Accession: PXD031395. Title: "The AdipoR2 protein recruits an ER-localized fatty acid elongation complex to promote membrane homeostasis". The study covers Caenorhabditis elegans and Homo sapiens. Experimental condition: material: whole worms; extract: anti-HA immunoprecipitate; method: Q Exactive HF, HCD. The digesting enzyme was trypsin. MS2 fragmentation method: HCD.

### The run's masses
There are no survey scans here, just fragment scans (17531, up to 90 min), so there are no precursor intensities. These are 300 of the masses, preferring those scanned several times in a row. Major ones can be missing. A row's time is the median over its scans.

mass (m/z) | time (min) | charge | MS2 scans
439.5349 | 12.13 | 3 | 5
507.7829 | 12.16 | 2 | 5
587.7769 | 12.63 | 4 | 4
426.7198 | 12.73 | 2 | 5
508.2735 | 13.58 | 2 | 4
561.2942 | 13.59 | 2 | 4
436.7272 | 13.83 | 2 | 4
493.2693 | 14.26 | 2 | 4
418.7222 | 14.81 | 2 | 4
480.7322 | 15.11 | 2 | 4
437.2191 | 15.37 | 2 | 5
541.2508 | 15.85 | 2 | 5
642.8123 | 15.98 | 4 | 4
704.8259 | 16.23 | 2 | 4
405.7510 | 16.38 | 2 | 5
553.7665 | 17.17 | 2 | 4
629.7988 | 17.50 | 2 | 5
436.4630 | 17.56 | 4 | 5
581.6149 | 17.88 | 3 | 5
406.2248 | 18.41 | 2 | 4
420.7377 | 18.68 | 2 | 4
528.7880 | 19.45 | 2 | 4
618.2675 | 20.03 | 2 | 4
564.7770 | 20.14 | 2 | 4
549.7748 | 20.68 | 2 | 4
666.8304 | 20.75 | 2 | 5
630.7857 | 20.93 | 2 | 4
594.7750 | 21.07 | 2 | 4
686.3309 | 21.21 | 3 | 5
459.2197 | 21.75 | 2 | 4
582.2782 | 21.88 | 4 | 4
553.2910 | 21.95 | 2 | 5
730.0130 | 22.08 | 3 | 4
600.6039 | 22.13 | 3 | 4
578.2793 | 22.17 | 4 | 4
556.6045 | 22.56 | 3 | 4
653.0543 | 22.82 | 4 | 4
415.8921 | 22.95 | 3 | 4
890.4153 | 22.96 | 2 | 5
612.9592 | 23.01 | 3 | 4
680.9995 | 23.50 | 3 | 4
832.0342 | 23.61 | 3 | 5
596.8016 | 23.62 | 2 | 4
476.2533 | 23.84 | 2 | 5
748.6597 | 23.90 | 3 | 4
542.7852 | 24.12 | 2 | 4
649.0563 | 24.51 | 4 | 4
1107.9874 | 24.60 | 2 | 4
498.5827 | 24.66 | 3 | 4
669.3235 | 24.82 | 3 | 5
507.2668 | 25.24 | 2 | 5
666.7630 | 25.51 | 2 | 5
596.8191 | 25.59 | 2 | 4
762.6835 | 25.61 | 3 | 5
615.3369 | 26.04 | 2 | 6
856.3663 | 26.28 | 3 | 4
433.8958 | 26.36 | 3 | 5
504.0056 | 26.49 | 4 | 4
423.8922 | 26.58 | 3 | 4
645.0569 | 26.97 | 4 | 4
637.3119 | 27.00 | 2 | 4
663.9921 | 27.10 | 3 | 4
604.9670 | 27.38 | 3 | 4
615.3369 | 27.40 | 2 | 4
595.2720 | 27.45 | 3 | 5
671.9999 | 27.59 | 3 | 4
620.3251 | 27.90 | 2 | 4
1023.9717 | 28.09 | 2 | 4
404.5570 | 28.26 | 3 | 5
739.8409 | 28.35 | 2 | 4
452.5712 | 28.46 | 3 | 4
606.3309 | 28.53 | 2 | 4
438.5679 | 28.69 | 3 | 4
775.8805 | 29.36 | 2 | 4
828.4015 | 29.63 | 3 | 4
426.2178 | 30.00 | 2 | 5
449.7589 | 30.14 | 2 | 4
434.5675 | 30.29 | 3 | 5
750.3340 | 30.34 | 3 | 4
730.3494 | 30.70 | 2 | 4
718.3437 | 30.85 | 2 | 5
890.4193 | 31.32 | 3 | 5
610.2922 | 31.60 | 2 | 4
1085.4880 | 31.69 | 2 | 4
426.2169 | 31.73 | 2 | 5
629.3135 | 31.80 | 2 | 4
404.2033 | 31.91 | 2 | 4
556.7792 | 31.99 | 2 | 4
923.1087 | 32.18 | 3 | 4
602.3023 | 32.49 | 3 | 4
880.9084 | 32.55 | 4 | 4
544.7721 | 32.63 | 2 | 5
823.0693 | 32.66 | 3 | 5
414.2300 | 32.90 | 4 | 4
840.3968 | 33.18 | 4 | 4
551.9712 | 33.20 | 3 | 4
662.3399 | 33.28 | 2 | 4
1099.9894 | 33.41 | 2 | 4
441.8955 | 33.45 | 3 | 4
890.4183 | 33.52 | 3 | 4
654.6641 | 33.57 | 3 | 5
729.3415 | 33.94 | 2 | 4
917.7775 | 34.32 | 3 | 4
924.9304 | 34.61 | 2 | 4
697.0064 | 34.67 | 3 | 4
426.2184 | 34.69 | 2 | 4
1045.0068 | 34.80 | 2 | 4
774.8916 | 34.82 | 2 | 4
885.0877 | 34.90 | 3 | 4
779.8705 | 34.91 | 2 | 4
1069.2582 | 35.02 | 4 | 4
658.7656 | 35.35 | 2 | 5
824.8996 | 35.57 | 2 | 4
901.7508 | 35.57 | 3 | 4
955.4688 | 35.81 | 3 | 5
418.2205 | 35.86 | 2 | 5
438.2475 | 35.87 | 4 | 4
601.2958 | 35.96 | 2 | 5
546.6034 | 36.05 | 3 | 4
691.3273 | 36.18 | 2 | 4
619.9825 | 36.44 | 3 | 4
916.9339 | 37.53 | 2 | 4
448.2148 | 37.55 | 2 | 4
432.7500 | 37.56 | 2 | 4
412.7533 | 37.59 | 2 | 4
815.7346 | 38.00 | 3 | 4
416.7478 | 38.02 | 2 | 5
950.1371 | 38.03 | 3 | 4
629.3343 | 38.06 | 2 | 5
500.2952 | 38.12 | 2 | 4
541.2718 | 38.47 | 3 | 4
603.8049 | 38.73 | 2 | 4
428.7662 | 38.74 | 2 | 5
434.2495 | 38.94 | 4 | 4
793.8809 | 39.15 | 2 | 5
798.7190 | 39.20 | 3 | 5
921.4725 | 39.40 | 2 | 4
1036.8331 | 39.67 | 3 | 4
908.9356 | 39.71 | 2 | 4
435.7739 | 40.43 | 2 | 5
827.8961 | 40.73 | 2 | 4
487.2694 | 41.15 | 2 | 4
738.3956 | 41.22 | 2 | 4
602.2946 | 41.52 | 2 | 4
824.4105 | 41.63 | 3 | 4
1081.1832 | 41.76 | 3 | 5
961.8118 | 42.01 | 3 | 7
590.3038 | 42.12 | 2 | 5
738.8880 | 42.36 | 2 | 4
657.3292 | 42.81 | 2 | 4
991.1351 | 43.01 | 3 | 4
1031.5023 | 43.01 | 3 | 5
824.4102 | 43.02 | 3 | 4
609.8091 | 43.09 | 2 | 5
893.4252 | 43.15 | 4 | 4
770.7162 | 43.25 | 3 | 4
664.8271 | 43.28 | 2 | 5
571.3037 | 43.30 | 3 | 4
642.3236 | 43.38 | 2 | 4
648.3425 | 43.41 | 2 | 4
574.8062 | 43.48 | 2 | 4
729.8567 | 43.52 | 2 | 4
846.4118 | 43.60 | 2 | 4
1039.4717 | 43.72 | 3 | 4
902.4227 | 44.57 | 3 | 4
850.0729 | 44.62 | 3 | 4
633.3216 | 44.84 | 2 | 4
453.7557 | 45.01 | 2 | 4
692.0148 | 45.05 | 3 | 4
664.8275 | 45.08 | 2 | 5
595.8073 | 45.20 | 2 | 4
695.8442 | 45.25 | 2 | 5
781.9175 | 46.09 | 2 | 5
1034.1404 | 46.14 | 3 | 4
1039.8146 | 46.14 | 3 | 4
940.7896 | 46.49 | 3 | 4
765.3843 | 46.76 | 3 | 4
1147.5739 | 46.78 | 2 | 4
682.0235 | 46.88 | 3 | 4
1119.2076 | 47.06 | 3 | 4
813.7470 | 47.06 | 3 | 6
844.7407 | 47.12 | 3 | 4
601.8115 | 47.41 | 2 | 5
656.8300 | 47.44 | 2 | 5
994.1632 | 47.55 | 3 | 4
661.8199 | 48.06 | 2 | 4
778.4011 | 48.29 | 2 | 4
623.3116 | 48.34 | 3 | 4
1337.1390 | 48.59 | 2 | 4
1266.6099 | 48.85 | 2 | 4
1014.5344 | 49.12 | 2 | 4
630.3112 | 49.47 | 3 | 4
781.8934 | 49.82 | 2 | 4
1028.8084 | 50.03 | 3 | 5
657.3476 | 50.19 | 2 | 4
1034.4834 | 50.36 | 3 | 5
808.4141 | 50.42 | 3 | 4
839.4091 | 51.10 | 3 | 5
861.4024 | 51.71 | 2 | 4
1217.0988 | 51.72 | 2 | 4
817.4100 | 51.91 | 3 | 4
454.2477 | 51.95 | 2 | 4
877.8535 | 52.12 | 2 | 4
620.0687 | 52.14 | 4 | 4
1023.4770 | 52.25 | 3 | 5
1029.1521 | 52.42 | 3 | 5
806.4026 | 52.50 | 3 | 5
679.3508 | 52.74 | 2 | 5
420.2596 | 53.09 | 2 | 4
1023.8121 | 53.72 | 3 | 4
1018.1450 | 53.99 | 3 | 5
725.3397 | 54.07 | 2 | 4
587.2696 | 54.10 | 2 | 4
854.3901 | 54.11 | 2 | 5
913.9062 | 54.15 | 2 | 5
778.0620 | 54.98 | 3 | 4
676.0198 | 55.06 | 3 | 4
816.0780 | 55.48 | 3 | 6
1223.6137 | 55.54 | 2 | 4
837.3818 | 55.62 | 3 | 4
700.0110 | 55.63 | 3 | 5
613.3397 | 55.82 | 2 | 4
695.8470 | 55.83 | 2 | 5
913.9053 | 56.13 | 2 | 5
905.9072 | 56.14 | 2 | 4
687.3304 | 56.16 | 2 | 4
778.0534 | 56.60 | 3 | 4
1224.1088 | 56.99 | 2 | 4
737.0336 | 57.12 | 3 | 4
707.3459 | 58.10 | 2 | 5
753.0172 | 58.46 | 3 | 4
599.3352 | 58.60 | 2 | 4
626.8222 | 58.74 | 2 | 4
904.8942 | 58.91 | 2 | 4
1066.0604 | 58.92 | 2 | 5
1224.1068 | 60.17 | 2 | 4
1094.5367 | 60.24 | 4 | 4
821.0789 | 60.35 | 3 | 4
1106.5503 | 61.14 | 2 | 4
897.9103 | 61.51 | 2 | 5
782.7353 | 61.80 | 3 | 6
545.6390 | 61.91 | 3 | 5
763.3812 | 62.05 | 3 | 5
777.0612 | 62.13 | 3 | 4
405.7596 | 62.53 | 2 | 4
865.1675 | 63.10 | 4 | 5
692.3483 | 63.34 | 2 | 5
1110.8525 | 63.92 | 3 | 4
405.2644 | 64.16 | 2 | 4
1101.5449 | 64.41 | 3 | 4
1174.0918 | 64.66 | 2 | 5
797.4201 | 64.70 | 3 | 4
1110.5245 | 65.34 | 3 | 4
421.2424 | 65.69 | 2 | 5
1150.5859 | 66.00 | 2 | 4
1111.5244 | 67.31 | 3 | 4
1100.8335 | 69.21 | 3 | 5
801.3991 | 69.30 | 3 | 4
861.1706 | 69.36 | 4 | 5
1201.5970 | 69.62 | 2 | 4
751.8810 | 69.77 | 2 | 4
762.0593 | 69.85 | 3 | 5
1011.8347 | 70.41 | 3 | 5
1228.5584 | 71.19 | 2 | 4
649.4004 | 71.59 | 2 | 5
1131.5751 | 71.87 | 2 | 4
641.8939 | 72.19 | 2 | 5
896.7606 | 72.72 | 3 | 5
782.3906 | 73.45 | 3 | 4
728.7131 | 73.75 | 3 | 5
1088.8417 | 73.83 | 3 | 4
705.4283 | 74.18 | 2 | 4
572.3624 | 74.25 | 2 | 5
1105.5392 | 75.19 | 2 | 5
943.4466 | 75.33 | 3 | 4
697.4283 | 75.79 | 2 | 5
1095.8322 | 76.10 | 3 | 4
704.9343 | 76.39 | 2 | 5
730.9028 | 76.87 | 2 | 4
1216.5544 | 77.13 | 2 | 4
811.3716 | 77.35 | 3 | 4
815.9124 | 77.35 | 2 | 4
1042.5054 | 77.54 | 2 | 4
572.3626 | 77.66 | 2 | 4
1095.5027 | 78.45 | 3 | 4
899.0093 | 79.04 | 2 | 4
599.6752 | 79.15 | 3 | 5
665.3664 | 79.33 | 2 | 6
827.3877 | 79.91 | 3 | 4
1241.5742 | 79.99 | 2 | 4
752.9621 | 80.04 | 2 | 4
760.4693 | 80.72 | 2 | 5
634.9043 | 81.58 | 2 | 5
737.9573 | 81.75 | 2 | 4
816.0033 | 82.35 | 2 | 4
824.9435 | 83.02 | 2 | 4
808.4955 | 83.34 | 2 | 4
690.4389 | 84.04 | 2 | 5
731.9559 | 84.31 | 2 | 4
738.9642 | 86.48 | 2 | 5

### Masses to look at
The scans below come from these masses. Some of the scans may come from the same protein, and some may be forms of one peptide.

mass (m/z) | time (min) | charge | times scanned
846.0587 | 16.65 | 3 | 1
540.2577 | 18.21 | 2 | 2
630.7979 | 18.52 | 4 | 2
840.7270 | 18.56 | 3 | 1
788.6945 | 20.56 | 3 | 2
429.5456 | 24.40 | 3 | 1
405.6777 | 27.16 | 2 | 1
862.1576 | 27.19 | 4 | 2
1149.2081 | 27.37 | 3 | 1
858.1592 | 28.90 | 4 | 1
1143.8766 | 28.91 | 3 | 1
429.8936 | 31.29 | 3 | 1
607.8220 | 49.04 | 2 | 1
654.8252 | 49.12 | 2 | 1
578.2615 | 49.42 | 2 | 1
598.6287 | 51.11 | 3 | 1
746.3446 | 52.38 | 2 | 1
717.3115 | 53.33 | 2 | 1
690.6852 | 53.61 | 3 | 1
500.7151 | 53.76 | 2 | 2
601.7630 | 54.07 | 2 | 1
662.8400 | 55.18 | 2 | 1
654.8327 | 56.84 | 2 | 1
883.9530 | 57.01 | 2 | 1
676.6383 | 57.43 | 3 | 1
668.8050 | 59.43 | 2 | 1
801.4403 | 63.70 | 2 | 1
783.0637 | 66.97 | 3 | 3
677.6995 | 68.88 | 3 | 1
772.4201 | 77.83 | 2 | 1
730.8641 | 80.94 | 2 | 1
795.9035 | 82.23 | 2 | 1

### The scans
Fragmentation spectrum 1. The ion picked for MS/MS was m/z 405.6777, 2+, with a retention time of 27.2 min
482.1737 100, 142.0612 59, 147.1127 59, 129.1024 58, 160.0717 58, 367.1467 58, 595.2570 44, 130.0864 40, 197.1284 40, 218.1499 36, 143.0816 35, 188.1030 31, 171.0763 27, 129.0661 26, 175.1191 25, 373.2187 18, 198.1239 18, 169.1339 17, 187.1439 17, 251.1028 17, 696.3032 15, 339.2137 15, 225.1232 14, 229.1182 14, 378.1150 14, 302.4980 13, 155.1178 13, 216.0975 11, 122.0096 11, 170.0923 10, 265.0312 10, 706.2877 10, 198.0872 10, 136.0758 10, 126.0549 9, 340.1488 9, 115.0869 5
Likeliest peptide: NTLDC[Methylthio]AK
Confidence: 99%
Ions assigned: 147.1127 -> y1+, 218.1499 -> y2+, 367.1467 -> y3+, 482.1737 -> y4+, 595.2570 -> y5+, 696.3032 -> y6+, 216.0975 -> b2+, 129.1024 -> y1-H2O+, 130.0864 -> y1-NH3+, 198.0872 -> b2-H2O+, 188.1030 -> a2+, 229.1182 -> int. LD, 265.0312 -> int. DC[Methylthio], 378.1150 -> int. LDC[Methylthio]

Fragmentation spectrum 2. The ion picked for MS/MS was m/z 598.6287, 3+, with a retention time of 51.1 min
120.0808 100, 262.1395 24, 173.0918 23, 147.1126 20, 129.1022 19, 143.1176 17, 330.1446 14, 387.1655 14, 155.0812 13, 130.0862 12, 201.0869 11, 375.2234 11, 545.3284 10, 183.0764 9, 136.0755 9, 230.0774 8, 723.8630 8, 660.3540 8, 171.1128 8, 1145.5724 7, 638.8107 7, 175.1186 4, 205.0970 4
Likeliest peptide: EAFGIMDQNKDGIIDK
Confidence: 99%
Ions assigned: 147.1126 -> y1+, 262.1395 -> y2+, 375.2234 -> y3+, 545.3284 -> y5+, 660.3540 -> y6+, 1145.5724 -> y10+, 638.8107 -> y11++, 723.8630 -> y13++, 201.0869 -> b2+, 129.1022 -> y1-H2O+, 130.0862 -> y1-NH3+, 183.0764 -> b2-H2O+, 330.1446 -> b3-H2O+, 387.1655 -> b4-H2O+, 173.0918 -> a2+, 143.1176 -> int. GI-CO, 171.1128 -> int. GI, 205.0970 -> int. FG, 120.0808 -> imm. F

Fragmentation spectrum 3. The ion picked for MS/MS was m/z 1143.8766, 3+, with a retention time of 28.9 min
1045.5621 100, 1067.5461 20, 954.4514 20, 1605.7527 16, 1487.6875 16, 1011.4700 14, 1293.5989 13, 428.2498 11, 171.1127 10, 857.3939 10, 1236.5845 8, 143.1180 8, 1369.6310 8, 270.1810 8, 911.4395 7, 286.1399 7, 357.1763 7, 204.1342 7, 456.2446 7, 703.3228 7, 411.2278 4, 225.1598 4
Likeliest peptide: unknown

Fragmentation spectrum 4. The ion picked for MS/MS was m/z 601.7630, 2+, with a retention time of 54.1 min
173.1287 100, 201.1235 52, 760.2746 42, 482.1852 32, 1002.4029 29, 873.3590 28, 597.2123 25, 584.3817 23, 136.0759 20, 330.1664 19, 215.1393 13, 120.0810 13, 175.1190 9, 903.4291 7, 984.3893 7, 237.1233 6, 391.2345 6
Likeliest peptide: SLELYDSC[Methylthio]AR
Confidence: 99%
Ions assigned: 175.1190 -> y1+, 482.1852 -> y4+, 597.2123 -> y5+, 760.2746 -> y6+, 873.3590 -> y7+, 1002.4029 -> y8+, 201.1235 -> b2+, 330.1664 -> b3+, 984.3893 -> y8-H2O+, 173.1287 -> a2+, 136.0759 -> imm. Y

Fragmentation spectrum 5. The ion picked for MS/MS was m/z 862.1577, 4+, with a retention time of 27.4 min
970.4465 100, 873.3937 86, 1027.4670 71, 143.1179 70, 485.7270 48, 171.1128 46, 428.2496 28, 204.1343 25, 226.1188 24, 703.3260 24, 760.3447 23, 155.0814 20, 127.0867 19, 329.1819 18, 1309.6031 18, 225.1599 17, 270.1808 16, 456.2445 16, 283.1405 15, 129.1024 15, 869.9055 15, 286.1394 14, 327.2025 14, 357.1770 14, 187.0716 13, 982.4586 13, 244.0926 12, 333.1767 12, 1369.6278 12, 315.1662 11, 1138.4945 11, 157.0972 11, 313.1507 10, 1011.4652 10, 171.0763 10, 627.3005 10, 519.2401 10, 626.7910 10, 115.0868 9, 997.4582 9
Likeliest peptide: GLVGEPGPAGSKGESGNKGEP[Oxidation]GSAGPQGPP[Oxidation]GPSGEEGK
Confidence: 15%
Other possibilities: GLVGEP[Oxidation]GPAGSKGESGNKGEPGSAGPQGPP[Oxidation]GPSGEEGK (15%)
Ions assigned (first sequence): 204.1343 -> y2+, 333.1767 -> y3+, 519.2401 -> y5+, 703.3260 -> y7+, 760.3447 -> y8+, 873.3937 -> y9+, 970.4465 -> y10+, 485.7270 -> y10++, 1027.4670 -> y11+, 626.7910 -> y13++, 1309.6031 -> y14+, 997.4582 -> y33+++, 171.1128 -> b2+, 270.1808 -> b3+, 327.2025 -> b4+, 456.2445 -> b5+, 129.1024 -> y1-H2O+, 315.1662 -> y3-H2O+, 1138.4945 -> y12-NH3+, 143.1179 -> a2+, 428.2496 -> a5+, 127.0867 -> int. PG-CO, 155.0814 -> int. PG, 157.0972 -> int. VG, 171.0763 -> int. P[Oxidation]G, 187.0716 -> int. GE, 226.1188 -> int. PQ, 283.1405 -> int. GPQ, 286.1394 -> int. VGE, 313.1507 -> int. PAGS

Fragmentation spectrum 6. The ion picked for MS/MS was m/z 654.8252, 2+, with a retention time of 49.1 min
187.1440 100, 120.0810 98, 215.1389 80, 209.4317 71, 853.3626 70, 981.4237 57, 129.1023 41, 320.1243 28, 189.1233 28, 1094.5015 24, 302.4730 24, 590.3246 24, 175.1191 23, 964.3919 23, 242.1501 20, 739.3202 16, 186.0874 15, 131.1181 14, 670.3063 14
Likeliest peptide: TLIQNC[Methylthio]GGSTIR
Confidence: 99%
Ions assigned: 175.1191 -> y1+, 590.3246 -> y6+, 739.3202 -> y7+, 853.3626 -> y8+, 981.4237 -> y9+, 1094.5015 -> y10+, 215.1389 -> b2+, 964.3919 -> y9-NH3+, 187.1440 -> a2+, 242.1501 -> int. IQ

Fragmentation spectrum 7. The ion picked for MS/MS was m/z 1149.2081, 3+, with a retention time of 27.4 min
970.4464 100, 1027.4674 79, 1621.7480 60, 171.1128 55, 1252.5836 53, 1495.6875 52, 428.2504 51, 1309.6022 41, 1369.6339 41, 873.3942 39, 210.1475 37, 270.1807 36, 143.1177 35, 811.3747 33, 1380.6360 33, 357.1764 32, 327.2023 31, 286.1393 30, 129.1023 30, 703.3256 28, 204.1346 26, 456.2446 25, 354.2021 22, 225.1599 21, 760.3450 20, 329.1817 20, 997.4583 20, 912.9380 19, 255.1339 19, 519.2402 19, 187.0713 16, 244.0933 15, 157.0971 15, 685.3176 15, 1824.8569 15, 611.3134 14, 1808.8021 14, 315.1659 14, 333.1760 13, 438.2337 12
Likeliest peptide: not identified

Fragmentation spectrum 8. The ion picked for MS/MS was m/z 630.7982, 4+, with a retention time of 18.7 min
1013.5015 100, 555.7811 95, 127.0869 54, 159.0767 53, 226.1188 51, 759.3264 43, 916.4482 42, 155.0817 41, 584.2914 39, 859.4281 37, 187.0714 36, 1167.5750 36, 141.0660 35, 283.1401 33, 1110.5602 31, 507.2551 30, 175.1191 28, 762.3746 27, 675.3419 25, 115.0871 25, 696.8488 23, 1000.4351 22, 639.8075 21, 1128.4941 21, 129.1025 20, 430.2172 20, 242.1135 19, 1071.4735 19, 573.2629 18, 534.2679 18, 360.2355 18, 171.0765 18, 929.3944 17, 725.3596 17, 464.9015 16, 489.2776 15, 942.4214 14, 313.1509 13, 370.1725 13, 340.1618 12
Likeliest peptide: GESGNKGEPGSAGPQGPPGPSGEEGKR
Confidence: 99%
Ions assigned: 175.1191 -> y1+, 360.2355 -> y3+, 489.2776 -> y4+, 675.3419 -> y6+, 762.3746 -> y7+, 859.4281 -> y8+, 430.2172 -> y8++, 916.4482 -> y9+, 1013.5015 -> y10+, 507.2551 -> y10++, 1110.5602 -> y11+, 555.7811 -> y11++, 1167.5750 -> y12+, 584.2914 -> y12++, 696.8488 -> y14++, 464.9015 -> y14+++, 725.3596 -> y15++, 187.0714 -> b2+, 573.2629 -> b6+, 759.3264 -> b8+, 1000.4351 -> b11+, 1071.4735 -> b12+, 1128.4941 -> b13+, 639.8075 -> y13-NH3++, 159.0767 -> a2+, 127.0869 -> int. PG-CO, 155.0817 -> int. PG, 226.1188 -> int. PQ, 242.1135 -> int. PGS, 283.1401 -> int. GPQ, 313.1509 -> int. PGSA, 340.1618 -> int. GPQG, 370.1725 -> int. PGSAG, 534.2679 -> int. PQGPPG

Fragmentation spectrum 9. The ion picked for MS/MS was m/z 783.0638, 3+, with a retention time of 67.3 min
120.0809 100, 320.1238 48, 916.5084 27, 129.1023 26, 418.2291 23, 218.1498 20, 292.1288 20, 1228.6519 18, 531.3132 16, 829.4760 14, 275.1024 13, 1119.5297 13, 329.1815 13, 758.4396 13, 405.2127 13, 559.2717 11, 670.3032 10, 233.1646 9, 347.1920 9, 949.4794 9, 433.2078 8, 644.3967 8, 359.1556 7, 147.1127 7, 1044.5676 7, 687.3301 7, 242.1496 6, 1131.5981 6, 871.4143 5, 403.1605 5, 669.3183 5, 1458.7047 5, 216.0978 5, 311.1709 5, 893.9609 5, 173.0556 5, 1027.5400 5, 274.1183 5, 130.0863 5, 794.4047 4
Likeliest peptide: no reliable match
Seems to contain ions of: NGFIQSLKDDPSQSANLLAEAK (3+), giving 147.1127 -> y1+, 218.1498 -> y2+, 347.1920 -> y3+, 418.2291 -> y4+, 531.3132 -> y5+, 644.3967 -> y6+, 758.4396 -> y7+, 829.4760 -> y8+, 916.5084 -> y9+, 1044.5676 -> y10+, 1131.5981 -> y11+, 1228.6519 -> y12+, 1458.7047 -> y14+

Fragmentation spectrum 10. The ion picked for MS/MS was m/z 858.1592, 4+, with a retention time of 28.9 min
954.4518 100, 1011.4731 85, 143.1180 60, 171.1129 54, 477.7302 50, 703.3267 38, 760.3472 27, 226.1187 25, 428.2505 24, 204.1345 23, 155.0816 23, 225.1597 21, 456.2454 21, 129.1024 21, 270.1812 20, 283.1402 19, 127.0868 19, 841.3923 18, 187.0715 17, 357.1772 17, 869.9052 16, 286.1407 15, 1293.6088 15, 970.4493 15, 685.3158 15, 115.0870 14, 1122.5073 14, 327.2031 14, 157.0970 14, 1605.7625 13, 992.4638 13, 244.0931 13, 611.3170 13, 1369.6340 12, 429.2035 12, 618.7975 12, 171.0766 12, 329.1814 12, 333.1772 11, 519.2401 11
Likeliest peptide: GLVGEP[Oxidation]GPAGSKGESGNKGEPGSAGPQGPPGPSGEEGK
Confidence: 20%
Other possibilities: GLVGEPGPAGSKGESGNKGEP[Oxidation]GSAGPQGPPGPSGEEGK (10%)
Ions assigned (first sequence): 204.1345 -> y2+, 333.1772 -> y3+, 519.2401 -> y5+, 703.3267 -> y7+, 760.3472 -> y8+, 429.2035 -> y9++, 954.4518 -> y10+, 477.7302 -> y10++, 1011.4731 -> y11+, 618.7975 -> y13++, 1293.6088 -> y14+, 1605.7625 -> y18+, 171.1129 -> b2+, 270.1812 -> b3+, 327.2031 -> b4+, 456.2454 -> b5+, 129.1024 -> y1-H2O+, 685.3158 -> y7-H2O+, 1122.5073 -> y12-NH3+, 143.1180 -> a2+, 428.2505 -> a5+, 127.0868 -> int. GP-CO, 155.0816 -> int. GP, 157.0970 -> int. VG, 171.0766 -> int. P[Oxidation]G, 187.0715 -> int. GE, 226.1187 -> int. PQ, 283.1402 -> int. GPQ, 286.1407 -> int. VGE

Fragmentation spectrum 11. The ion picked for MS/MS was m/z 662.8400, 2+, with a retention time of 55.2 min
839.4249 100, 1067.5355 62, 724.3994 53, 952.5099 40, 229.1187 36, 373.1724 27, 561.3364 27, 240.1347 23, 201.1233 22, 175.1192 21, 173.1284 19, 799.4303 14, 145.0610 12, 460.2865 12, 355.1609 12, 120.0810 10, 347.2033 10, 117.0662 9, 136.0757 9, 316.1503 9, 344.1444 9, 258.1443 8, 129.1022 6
Likeliest peptide: GSIDIDYTLATR
Confidence: 99%
Ions assigned: 175.1192 -> y1+, 347.2033 -> y3+, 460.2865 -> y4+, 561.3364 -> y5+, 724.3994 -> y6+, 839.4249 -> y7+, 952.5099 -> y8+, 1067.5355 -> y9+, 145.0610 -> b2+, 258.1443 -> b3+, 373.1724 -> b4+, 240.1347 -> b3-H2O+, 355.1609 -> b4-H2O+, 117.0662 -> a2+, 173.1284 -> int. SI-CO, 201.1233 -> int. SI, 229.1187 -> int. ID, 316.1503 -> int. SID, 344.1444 -> int. DID, 136.0757 -> imm. Y

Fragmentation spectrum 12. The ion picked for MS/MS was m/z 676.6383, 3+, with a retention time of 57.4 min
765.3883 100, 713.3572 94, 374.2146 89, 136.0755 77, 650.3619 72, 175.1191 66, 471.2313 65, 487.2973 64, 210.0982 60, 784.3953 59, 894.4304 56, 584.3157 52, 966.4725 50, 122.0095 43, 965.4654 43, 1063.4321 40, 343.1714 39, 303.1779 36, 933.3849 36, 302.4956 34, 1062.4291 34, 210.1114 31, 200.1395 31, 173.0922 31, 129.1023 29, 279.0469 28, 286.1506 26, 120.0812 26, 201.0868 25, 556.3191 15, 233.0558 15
Likeliest peptide: RADQIEAC[Methylthio]EAEDYLAQR isolated at M+1
Confidence: 99%
Ions assigned: 175.1191 -> y1+, 303.1779 -> y2+, 374.2146 -> y3+, 487.2973 -> y4+, 650.3619 -> y5+, 765.3883 -> y6+, 894.4304 -> y7+, 965.4654 -> y8+, 343.1714 -> b3+, 471.2313 -> b4+, 584.3157 -> b5+, 713.3572 -> b6+, 784.3953 -> b7+, 933.3849 -> b8+, 1062.4291 -> b9+, 286.1506 -> y2-NH3+, 556.3191 -> a5+, 173.0922 -> int. EA-CO, 201.0868 -> int. EA, 279.0469 -> int. C[Methylthio]E, 136.0755 -> imm. Y, 966.4725 -> y8+ isotope, 1063.4321 -> b9+ isotope

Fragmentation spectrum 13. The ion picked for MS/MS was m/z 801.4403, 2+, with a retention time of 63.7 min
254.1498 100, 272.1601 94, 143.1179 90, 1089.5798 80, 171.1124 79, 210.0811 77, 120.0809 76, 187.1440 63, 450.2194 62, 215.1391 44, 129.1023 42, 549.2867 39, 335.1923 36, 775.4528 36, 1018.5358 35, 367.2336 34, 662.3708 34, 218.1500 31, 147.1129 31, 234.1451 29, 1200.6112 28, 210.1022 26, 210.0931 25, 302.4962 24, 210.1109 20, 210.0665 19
Likeliest peptide: GITLQANELLVDTSK
Confidence: 99%
Ions assigned: 147.1129 -> y1+, 234.1451 -> y2+, 335.1923 -> y3+, 450.2194 -> y4+, 549.2867 -> y5+, 662.3708 -> y6+, 775.4528 -> y7+, 1018.5358 -> y9+, 1089.5798 -> y10+, 171.1124 -> b2+, 272.1601 -> b3+, 129.1023 -> y1-H2O+, 1200.6112 -> y11-NH3+, 254.1498 -> b3-H2O+, 367.2336 -> b4-H2O+, 143.1179 -> a2+, 187.1440 -> int. IT-CO, 215.1391 -> int. IT

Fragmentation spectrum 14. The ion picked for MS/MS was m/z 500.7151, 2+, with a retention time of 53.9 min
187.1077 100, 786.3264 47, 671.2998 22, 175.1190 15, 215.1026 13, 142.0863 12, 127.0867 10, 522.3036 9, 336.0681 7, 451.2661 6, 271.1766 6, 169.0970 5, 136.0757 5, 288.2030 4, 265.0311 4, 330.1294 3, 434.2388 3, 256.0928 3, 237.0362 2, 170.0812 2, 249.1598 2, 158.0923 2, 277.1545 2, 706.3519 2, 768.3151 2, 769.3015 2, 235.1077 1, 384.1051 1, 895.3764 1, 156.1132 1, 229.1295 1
Likeliest peptide: DVDC[Methylthio]AYLR
Confidence: 99%
Ions assigned: 175.1190 -> y1+, 288.2030 -> y2+, 451.2661 -> y3+, 522.3036 -> y4+, 671.2998 -> y5+, 786.3264 -> y6+, 215.1026 -> b2+, 330.1294 -> b3+, 158.0923 -> y1-NH3+, 271.1766 -> y2-NH3+, 434.2388 -> y3-NH3+, 768.3151 -> y6-H2O+, 769.3015 -> y6-NH3+, 187.1077 -> a2+, 235.1077 -> int. AY, 237.0362 -> int. DC[Methylthio]-CO, 249.1598 -> int. YL-CO, 265.0311 -> int. DC[Methylthio], 277.1545 -> int. YL, 336.0681 -> int. DC[Methylthio]A, 384.1051 -> int. C[Methylthio]AY, 136.0757 -> imm. Y

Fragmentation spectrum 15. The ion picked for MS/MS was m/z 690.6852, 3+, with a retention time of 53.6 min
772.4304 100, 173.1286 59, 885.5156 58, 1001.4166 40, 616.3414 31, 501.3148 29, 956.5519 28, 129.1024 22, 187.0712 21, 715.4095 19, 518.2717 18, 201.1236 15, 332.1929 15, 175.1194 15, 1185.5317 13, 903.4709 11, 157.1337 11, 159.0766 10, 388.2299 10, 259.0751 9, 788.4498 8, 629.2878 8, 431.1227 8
Likeliest peptide: GEGEQKEENIAIGVDLVNR
Confidence: 99%
Ions assigned: 175.1194 -> y1+, 388.2299 -> y3+, 501.3148 -> y4+, 616.3414 -> y5+, 715.4095 -> y6+, 772.4304 -> y7+, 885.5156 -> y8+, 956.5519 -> y9+, 187.0712 -> b2+, 629.2878 -> b6+, 1001.4166 -> b9+, 1185.5317 -> b11+, 159.0766 -> a2+

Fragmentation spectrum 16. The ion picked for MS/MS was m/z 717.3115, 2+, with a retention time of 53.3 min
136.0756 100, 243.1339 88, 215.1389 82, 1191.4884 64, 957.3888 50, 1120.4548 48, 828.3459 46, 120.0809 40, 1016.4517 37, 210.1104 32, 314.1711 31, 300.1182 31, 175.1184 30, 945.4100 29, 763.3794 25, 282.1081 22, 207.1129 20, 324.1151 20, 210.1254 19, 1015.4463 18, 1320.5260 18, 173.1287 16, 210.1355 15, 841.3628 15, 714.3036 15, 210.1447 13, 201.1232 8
Likeliest peptide: LEAYENNYIC[Methylthio]R
Confidence: 99%
Ions assigned: 175.1184 -> y1+, 324.1151 -> y2+, 714.3036 -> y5+, 828.3459 -> y6+, 957.3888 -> y7+, 1120.4548 -> y8+, 1191.4884 -> y9+, 1320.5260 -> y10+, 243.1339 -> b2+, 314.1711 -> b3+, 215.1389 -> a2+, 136.0756 -> imm. Y

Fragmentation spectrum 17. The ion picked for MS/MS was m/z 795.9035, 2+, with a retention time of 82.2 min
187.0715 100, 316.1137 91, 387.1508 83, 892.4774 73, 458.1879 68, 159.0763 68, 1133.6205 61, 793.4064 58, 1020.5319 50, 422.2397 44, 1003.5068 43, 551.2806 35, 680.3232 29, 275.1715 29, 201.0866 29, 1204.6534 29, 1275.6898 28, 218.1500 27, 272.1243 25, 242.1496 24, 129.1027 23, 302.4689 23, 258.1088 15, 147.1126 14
Likeliest peptide: DAEAALQVLEEFGAK
Confidence: 99%
Ions assigned: 147.1126 -> y1+, 218.1500 -> y2+, 275.1715 -> y3+, 422.2397 -> y4+, 551.2806 -> y5+, 680.3232 -> y6+, 793.4064 -> y7+, 892.4774 -> y8+, 1020.5319 -> y9+, 1133.6205 -> y10+, 1204.6534 -> y11+, 1275.6898 -> y12+, 187.0715 -> b2+, 316.1137 -> b3+, 387.1508 -> b4+, 458.1879 -> b5+, 129.1027 -> y1-H2O+, 1003.5068 -> y9-NH3+, 159.0763 -> a2+, 201.0866 -> int. AE, 242.1496 -> int. LQ, 272.1243 -> int. AEA

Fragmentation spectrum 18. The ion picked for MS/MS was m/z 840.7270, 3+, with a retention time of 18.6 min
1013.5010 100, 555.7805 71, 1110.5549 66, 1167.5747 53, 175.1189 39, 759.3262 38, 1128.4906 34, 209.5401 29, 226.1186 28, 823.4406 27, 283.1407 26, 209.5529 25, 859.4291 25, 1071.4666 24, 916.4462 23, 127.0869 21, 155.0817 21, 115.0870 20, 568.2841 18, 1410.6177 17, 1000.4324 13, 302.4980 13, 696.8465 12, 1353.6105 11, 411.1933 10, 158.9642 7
Same neutral mass as scan 8, in a different charge state and at about the same time. The peaks in common include that scan's y1+, y8+, y9+, y10+, y11+, y11++, y12+ and y14++.
Likeliest peptide: GESGNKGEPGSAGPQGPPGPSGEEGKR
Confidence: 90%
Ions assigned: 175.1189 -> y1+, 859.4291 -> y8+, 916.4462 -> y9+, 1013.5010 -> y10+, 1110.5549 -> y11+, 555.7805 -> y11++, 1167.5747 -> y12+, 696.8465 -> y14++, 759.3262 -> b8+, 1000.4324 -> b11+, 1071.4666 -> b12+, 1128.4906 -> b13+, 1353.6105 -> b15+, 1410.6177 -> b16+, 127.0869 -> int. PG-CO, 155.0817 -> int. PG, 226.1186 -> int. PQ, 283.1407 -> int. GPQ

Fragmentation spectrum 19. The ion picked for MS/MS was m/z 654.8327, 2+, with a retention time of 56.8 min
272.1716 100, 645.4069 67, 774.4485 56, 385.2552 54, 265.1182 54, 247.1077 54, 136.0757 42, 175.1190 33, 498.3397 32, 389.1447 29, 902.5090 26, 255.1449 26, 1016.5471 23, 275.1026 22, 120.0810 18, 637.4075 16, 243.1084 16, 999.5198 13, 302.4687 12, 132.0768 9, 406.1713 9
Likeliest peptide: EYNQEFLLPR
Confidence: 99%
Ions assigned: 175.1190 -> y1+, 272.1716 -> y2+, 385.2552 -> y3+, 498.3397 -> y4+, 645.4069 -> y5+, 774.4485 -> y6+, 902.5090 -> y7+, 1016.5471 -> y8+, 255.1449 -> y2-NH3+, 999.5198 -> y8-NH3+, 275.1026 -> b2-H2O+, 389.1447 -> b3-H2O+, 265.1182 -> a2+, 243.1084 -> int. NQ, 406.1713 -> int. YNQ, 120.0810 -> imm. F, 136.0757 -> imm. Y

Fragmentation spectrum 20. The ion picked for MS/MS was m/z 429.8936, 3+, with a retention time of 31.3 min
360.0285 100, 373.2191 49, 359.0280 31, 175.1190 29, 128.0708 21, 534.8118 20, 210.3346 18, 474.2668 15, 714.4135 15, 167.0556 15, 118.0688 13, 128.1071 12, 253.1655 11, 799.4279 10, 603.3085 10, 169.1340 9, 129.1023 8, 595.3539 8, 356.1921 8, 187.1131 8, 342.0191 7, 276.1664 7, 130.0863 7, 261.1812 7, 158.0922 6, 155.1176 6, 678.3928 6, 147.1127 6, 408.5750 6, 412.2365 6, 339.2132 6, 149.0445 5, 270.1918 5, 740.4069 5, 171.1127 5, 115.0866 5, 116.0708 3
Likeliest peptide: SPKSREETPTR
Confidence: 99%
Ions assigned: 175.1190 -> y1+, 276.1664 -> y2+, 373.2191 -> y3+, 187.1131 -> y3++, 474.2668 -> y4+, 603.3085 -> y5+, 158.0922 -> y1-NH3+, 356.1921 -> y3-NH3+

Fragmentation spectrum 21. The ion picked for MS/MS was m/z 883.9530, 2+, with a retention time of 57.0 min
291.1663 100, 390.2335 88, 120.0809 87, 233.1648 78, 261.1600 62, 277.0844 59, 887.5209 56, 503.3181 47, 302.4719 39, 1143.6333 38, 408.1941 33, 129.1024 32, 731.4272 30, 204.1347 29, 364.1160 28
Likeliest peptide: FIM[Oxidation]ESGAQGVEVIVSGK
Confidence: 99%
Ions assigned: 204.1347 -> y2+, 291.1663 -> y3+, 390.2335 -> y4+, 503.3181 -> y5+, 731.4272 -> y7+, 887.5209 -> y9+, 1143.6333 -> y12+, 261.1600 -> b2+, 408.1941 -> b3+, 129.1024 -> y1-H2O+, 233.1648 -> a2+, 277.0844 -> int. M[Oxidation]E, 364.1160 -> int. M[Oxidation]ES, 120.0809 -> imm. F

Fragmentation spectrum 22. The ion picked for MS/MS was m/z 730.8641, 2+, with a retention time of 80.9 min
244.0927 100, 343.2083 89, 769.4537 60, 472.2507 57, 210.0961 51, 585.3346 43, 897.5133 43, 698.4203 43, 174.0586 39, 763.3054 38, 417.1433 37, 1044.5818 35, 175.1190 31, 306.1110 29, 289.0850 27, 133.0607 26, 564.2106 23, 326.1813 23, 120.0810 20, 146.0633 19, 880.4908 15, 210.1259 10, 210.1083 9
Likeliest peptide: [Acetyl]-MDQFQALIEPAR
Confidence: 99%
Ions assigned: 175.1190 -> y1+, 343.2083 -> y3+, 472.2507 -> y4+, 585.3346 -> y5+, 698.4203 -> y6+, 769.4537 -> y7+, 897.5133 -> y8+, 1044.5818 -> y9+, 174.0586 -> b1+, 289.0850 -> b2+, 417.1433 -> b3+, 564.2106 -> b4+, 763.3054 -> b6+, 326.1813 -> y3-NH3+, 880.4908 -> y8-NH3+, 146.0633 -> a1+, 244.0927 -> int. DQ, 120.0810 -> imm. F

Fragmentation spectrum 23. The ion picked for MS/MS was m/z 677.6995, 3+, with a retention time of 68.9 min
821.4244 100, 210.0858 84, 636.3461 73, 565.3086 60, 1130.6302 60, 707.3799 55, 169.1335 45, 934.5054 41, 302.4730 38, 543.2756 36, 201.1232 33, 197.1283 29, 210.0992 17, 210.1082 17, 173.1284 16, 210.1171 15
Likeliest peptide: VTADVGVTSAPVINAAGVFSR
Confidence: 90%
Ions assigned: 565.3086 -> y5+, 636.3461 -> y6+, 707.3799 -> y7+, 821.4244 -> y8+, 934.5054 -> y9+, 1130.6302 -> y11+, 201.1232 -> b2+, 543.2756 -> b6+, 173.1284 -> a2+, 169.1335 -> int. PV-CO, 197.1283 -> int. PV

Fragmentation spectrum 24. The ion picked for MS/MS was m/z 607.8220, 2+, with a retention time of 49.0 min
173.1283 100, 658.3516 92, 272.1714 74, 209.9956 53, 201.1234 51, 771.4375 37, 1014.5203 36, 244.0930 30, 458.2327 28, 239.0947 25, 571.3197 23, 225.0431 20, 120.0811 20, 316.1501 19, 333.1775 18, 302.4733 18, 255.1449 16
Likeliest peptide: SLDQLSLGEPR
Confidence: 99%
Ions assigned: 272.1714 -> y2+, 458.2327 -> y4+, 571.3197 -> y5+, 658.3516 -> y6+, 771.4375 -> y7+, 1014.5203 -> y9+, 201.1234 -> b2+, 316.1501 -> b3+, 255.1449 -> y2-NH3+, 173.1283 -> a2+, 244.0930 -> int. DQ

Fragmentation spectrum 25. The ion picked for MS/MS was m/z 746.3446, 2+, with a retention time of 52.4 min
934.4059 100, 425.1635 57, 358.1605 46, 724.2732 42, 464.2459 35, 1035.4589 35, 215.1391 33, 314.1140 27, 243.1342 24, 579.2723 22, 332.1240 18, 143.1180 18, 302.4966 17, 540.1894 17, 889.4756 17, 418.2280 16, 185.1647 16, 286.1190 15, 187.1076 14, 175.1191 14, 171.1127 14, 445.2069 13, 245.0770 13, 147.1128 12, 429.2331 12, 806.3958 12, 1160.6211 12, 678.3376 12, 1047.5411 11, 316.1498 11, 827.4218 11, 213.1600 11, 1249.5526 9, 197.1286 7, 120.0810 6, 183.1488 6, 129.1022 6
Likeliest peptide: IEDVTPIPSDC[Methylthio]TR
Confidence: 99%
Ions assigned: 175.1191 -> y1+, 425.1635 -> y3+, 540.1894 -> y4+, 724.2732 -> y6+, 934.4059 -> y8+, 1035.4589 -> y9+, 1249.5526 -> y11+, 243.1342 -> b2+, 358.1605 -> b3+, 215.1391 -> a2+, 245.0770 -> int. ED, 316.1498 -> int. DVT

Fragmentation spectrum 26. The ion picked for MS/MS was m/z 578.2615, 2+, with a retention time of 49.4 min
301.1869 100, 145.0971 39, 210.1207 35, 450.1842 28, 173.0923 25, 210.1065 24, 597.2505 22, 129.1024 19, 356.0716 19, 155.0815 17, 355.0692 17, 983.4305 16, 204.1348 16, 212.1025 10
Likeliest peptide: ATGSEIFC[Methylthio]PGK
Confidence: 99%
Ions assigned: 204.1348 -> y2+, 301.1869 -> y3+, 450.1842 -> y4+, 597.2505 -> y5+, 983.4305 -> y9+, 173.0923 -> b2+, 129.1024 -> y1-H2O+, 155.0815 -> b2-H2O+, 212.1025 -> b3-H2O+, 145.0971 -> a2+

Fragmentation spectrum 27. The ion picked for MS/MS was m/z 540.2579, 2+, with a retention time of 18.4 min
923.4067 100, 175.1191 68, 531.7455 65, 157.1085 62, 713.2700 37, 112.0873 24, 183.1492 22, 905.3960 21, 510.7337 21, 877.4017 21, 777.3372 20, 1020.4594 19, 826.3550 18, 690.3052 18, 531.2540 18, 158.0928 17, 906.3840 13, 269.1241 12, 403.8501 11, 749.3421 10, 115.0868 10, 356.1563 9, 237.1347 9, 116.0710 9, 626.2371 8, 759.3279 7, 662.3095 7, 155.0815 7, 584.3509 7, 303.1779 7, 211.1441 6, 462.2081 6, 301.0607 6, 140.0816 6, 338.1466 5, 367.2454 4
Likeliest peptide: RPISSC[Methylthio]SQR
Confidence: 99%
Ions assigned: 175.1191 -> y1+, 303.1779 -> y2+, 626.2371 -> y5+, 713.2700 -> y6+, 826.3550 -> y7+, 923.4067 -> y8+, 462.2081 -> y8++, 367.2454 -> b3+, 690.3052 -> b6+, 777.3372 -> b7+, 905.3960 -> b8+, 157.1085 -> y1-H2O+, 158.0928 -> y1-NH3+, 906.3840 -> y8-NH3+, 237.1347 -> b2-NH3+, 759.3279 -> b7-H2O+, 662.3095 -> a6+, 749.3421 -> a7+, 877.4017 -> a8+, 531.2540 -> precursor-H2O++, 531.7455 -> precursor-NH3++, 183.1492 -> int. PI-CO, 211.1441 -> int. PI, 112.0873 -> imm. R-NH3

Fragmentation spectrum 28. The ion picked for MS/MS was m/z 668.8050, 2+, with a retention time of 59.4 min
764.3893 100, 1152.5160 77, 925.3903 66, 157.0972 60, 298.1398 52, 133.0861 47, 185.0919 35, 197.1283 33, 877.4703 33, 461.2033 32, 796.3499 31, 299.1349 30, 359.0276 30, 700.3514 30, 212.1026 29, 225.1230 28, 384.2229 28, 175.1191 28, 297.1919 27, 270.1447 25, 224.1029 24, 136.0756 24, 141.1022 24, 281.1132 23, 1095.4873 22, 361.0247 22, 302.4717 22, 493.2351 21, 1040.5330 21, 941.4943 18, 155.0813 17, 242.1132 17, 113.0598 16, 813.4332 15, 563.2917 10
Likeliest peptide: SPGGIEEPC[Methylthio]FVR
Confidence: 99%
Ions assigned: 175.1191 -> y1+, 796.3499 -> y6+, 925.3903 -> y7+, 1095.4873 -> y9+, 1152.5160 -> y10+, 185.0919 -> b2+, 242.1132 -> b3+, 299.1349 -> b4+, 224.1029 -> b3-H2O+, 157.0972 -> a2+, 212.1026 -> int. PGG

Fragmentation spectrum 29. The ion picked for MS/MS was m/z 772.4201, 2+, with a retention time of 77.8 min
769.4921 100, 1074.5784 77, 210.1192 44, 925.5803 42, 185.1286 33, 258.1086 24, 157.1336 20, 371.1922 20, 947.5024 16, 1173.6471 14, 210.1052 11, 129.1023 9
Likeliest peptide: LAADVC[Methylthio]GVPTIIVAR
Confidence: 90%
Ions assigned: 769.4921 -> y7+, 925.5803 -> y9+, 1074.5784 -> y10+, 1173.6471 -> y11+, 185.1286 -> b2+, 371.1922 -> b4+, 157.1336 -> a2+, 258.1086 -> int. AAD

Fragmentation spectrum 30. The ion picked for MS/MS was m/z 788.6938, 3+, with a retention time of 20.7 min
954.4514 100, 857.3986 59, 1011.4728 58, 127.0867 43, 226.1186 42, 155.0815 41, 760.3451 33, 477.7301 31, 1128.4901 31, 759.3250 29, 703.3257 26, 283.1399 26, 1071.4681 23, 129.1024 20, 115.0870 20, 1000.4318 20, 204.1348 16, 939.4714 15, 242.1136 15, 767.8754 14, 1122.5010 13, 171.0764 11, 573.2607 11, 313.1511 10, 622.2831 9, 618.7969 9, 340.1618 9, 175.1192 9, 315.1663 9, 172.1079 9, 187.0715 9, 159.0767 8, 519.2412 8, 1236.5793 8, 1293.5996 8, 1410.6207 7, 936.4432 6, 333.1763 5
Compared with scan 18, this peptide measures about 156.10 Da lighter. Recurring here: scan 18's b8+, b11+, b12+, b13+ and b16+. Shifted by that mass, divided by the ion's charge: that scan's y8+ to 703.3257 (y7+ here), y9+ to 760.3451 (y8+ here), y10+ to 857.3986 (y9+ here), y11+ to 954.4514 (y10+ here), y11++ to 477.7301 (y10++ here).
Likeliest peptide: GESGNKGEPGSAGPQGPPGPSGEEGK
Confidence: 99%
Ions assigned: 204.1348 -> y2+, 333.1763 -> y3+, 519.2412 -> y5+, 703.3257 -> y7+, 760.3451 -> y8+, 857.3986 -> y9+, 954.4514 -> y10+, 477.7301 -> y10++, 1011.4728 -> y11+, 1236.5793 -> y13+, 618.7969 -> y13++, 1293.5996 -> y14+, 187.0715 -> b2+, 573.2607 -> b6+, 759.3250 -> b8+, 1000.4318 -> b11+, 1071.4681 -> b12+, 1128.4901 -> b13+, 1410.6207 -> b16+, 129.1024 -> y1-H2O+, 315.1663 -> y3-H2O+, 936.4432 -> y10-H2O+, 1122.5010 -> y12-NH3+, 159.0767 -> a2+, 127.0867 -> int. PG-CO, 155.0815 -> int. PG, 226.1186 -> int. PQ, 242.1136 -> int. PGS, 283.1399 -> int. GPQ, 313.1511 -> int. PGSA, 340.1618 -> int. GPQG

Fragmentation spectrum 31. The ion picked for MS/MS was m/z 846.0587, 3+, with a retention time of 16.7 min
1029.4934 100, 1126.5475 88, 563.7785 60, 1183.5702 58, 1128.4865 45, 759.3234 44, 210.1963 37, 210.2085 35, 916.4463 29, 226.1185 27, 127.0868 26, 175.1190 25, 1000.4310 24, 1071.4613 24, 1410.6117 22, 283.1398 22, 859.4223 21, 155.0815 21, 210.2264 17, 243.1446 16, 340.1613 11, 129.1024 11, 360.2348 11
Likeliest peptide: GESGNKGEPGSAGPQGPP[Oxidation]GPSGEEGKR
Confidence: 40%
Ions assigned: 175.1190 -> y1+, 360.2348 -> y3+, 859.4223 -> y8+, 916.4463 -> y9+, 1029.4934 -> y10+, 1126.5475 -> y11+, 563.7785 -> y11++, 1183.5702 -> y12+, 759.3234 -> b8+, 1000.4310 -> b11+, 1071.4613 -> b12+, 1128.4865 -> b13+, 1410.6117 -> b16+, 127.0868 -> int. PG-CO, 155.0815 -> int. PG, 226.1185 -> int. PQ, 243.1446 -> int. NK, 283.1398 -> int. GPQ, 340.1613 -> int. GPQG

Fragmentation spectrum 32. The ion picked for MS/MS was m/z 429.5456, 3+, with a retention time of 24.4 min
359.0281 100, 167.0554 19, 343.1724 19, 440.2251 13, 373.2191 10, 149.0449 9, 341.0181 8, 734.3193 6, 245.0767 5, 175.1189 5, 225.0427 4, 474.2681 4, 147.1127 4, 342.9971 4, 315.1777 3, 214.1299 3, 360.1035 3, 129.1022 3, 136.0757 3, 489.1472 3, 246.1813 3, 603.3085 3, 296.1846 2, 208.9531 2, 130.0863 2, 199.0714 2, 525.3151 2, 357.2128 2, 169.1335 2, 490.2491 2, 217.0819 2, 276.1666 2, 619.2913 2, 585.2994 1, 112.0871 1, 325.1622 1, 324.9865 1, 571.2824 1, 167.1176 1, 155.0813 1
Likeliest peptide: RGEPLDEDEVK
Confidence: 99%
Ions assigned: 147.1127 -> y1+, 246.1813 -> y2+, 490.2491 -> y4+, 619.2913 -> y5+, 734.3193 -> y6+, 214.1299 -> b2+, 343.1724 -> b3+, 440.2251 -> b4+, 129.1022 -> y1-H2O+, 130.0863 -> y1-NH3+, 357.2128 -> y3-H2O+, 325.1622 -> b3-H2O+, 315.1777 -> a3+, 360.1035 -> int. DED, 489.1472 -> int. DEDE, 112.0871 -> imm. R-NH3

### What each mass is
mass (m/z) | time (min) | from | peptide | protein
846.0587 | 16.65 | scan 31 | GESGNKGEPGSAGPQGPP[Oxidation]GPSGEEGKR (only a guess) | COL1A2, if the peptide is right
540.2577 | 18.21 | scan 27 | RPISSC[Methylthio]SQR | KPRP of Homo sapiens (or a close relative), a contaminant
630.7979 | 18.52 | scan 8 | GESGNKGEPGSAGPQGPPGPSGEEGKR | COL1A2
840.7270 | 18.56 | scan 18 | GESGNKGEPGSAGPQGPPGPSGEEGKR | COL1A2
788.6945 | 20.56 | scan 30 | GESGNKGEPGSAGPQGPPGPSGEEGK | COL1A2
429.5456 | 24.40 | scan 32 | RGEPLDEDEVK | mlc-1 (or a close relative)
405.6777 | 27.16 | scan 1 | NTLDC[Methylthio]AK | ant-1.1
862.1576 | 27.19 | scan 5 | GLVGEPGPAGSKGESGNKGEP[Oxidation]GSAGPQGPP[Oxidation]GPSGEEGK (only a guess) | COL1A2, if the peptide is right
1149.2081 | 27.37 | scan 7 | unassigned | -
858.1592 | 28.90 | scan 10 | GLVGEP[Oxidation]GPAGSKGESGNKGEPGSAGPQGPPGPSGEEGK (only a guess) | COL1A2, if the peptide is right
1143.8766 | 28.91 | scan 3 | unassigned | -
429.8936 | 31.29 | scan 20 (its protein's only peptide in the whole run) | SPKSREETPTR | col-64 (rests on one peptide)
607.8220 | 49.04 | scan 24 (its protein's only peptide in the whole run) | SLDQLSLGEPR | ctc-2 (rests on one peptide)
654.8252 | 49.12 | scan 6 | TLIQNC[Methylthio]GGSTIR | cct-3
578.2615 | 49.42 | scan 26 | ATGSEIFC[Methylthio]PGK | gfi-1
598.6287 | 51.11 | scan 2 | EAFGIMDQNKDGIIDK | mlc-1 (or a close relative)
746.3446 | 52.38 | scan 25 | IEDVTPIPSDC[Methylthio]TR | rps-14
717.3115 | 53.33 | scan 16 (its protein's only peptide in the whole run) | LEAYENNYIC[Methylthio]R | pck-2 (rests on one peptide)
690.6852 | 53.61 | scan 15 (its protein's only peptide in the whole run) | GEGEQKEENIAIGVDLVNR | cav-1 (rests on one peptide)
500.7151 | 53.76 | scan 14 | DVDC[Methylthio]AYLR | KRT86 of Homo sapiens (or a close relative), a contaminant
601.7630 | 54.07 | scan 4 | SLELYDSC[Methylthio]AR | gfi-1
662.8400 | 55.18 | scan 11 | GSIDIDYTLATR | icl-1
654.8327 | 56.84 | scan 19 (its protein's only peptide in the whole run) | EYNQEFLLPR | hsp-25 (rests on one peptide)
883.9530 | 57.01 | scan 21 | FIM[Oxidation]ESGAQGVEVIVSGK | rps-3
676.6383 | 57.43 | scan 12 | RADQIEAC[Methylthio]EAEDYLAQR isolated at M+1 | icl-1
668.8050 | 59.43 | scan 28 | SPGGIEEPC[Methylthio]FVR | fln-1
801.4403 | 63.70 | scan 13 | GITLQANELLVDTSK | fln-1
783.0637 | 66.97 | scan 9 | unassigned | -
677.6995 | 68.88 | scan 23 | VTADVGVTSAPVINAAGVFSR | vdac-1
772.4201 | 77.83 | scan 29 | LAADVC[Methylthio]GVPTIIVAR | icl-1
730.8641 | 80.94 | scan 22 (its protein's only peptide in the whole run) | [Acetyl]-MDQFQALIEPAR | sec-61.G (rests on one peptide)
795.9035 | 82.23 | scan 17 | DAEAALQVLEEFGAK | lam-2

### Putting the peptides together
- Scans 2 and 32: 2 peptides of Myosin regulatory light chain 1 (mlc-1, P19625, Caenorhabditis elegans). These scans cover residues 31-46 and 126-136 of its 170 residues. Each could also come from a close relative.
- Scans 4 and 26: 2 peptides of ET module (gfi-1, Q94246, Caenorhabditis elegans). These scans cover residues 1152-1161 and 1503-1513 of its 2153 residues.
- Scans 8, 18 and 30: 2 peptides of Collagen alpha-2(I) chain (COL1A2, P08123, Homo sapiens). These scans cover residues 355-381 of its 1366 residues. Scans 5, 10 and 31 may belong here too.
- Scans 11, 12 and 29: 3 peptides of Bifunctional glyoxylate cycle protein (icl-1, Q10663, Caenorhabditis elegans). These scans cover residues 37-48, 127-143 and 213-227 of its 968 residues.
- Scans 13 and 28: 2 peptides of Calponin-homology (CH) domain-containing protein (fln-1, U4PBJ9, Caenorhabditis elegans). These scans cover residues 1603-1614 and 1674-1688 of its 2259 residues.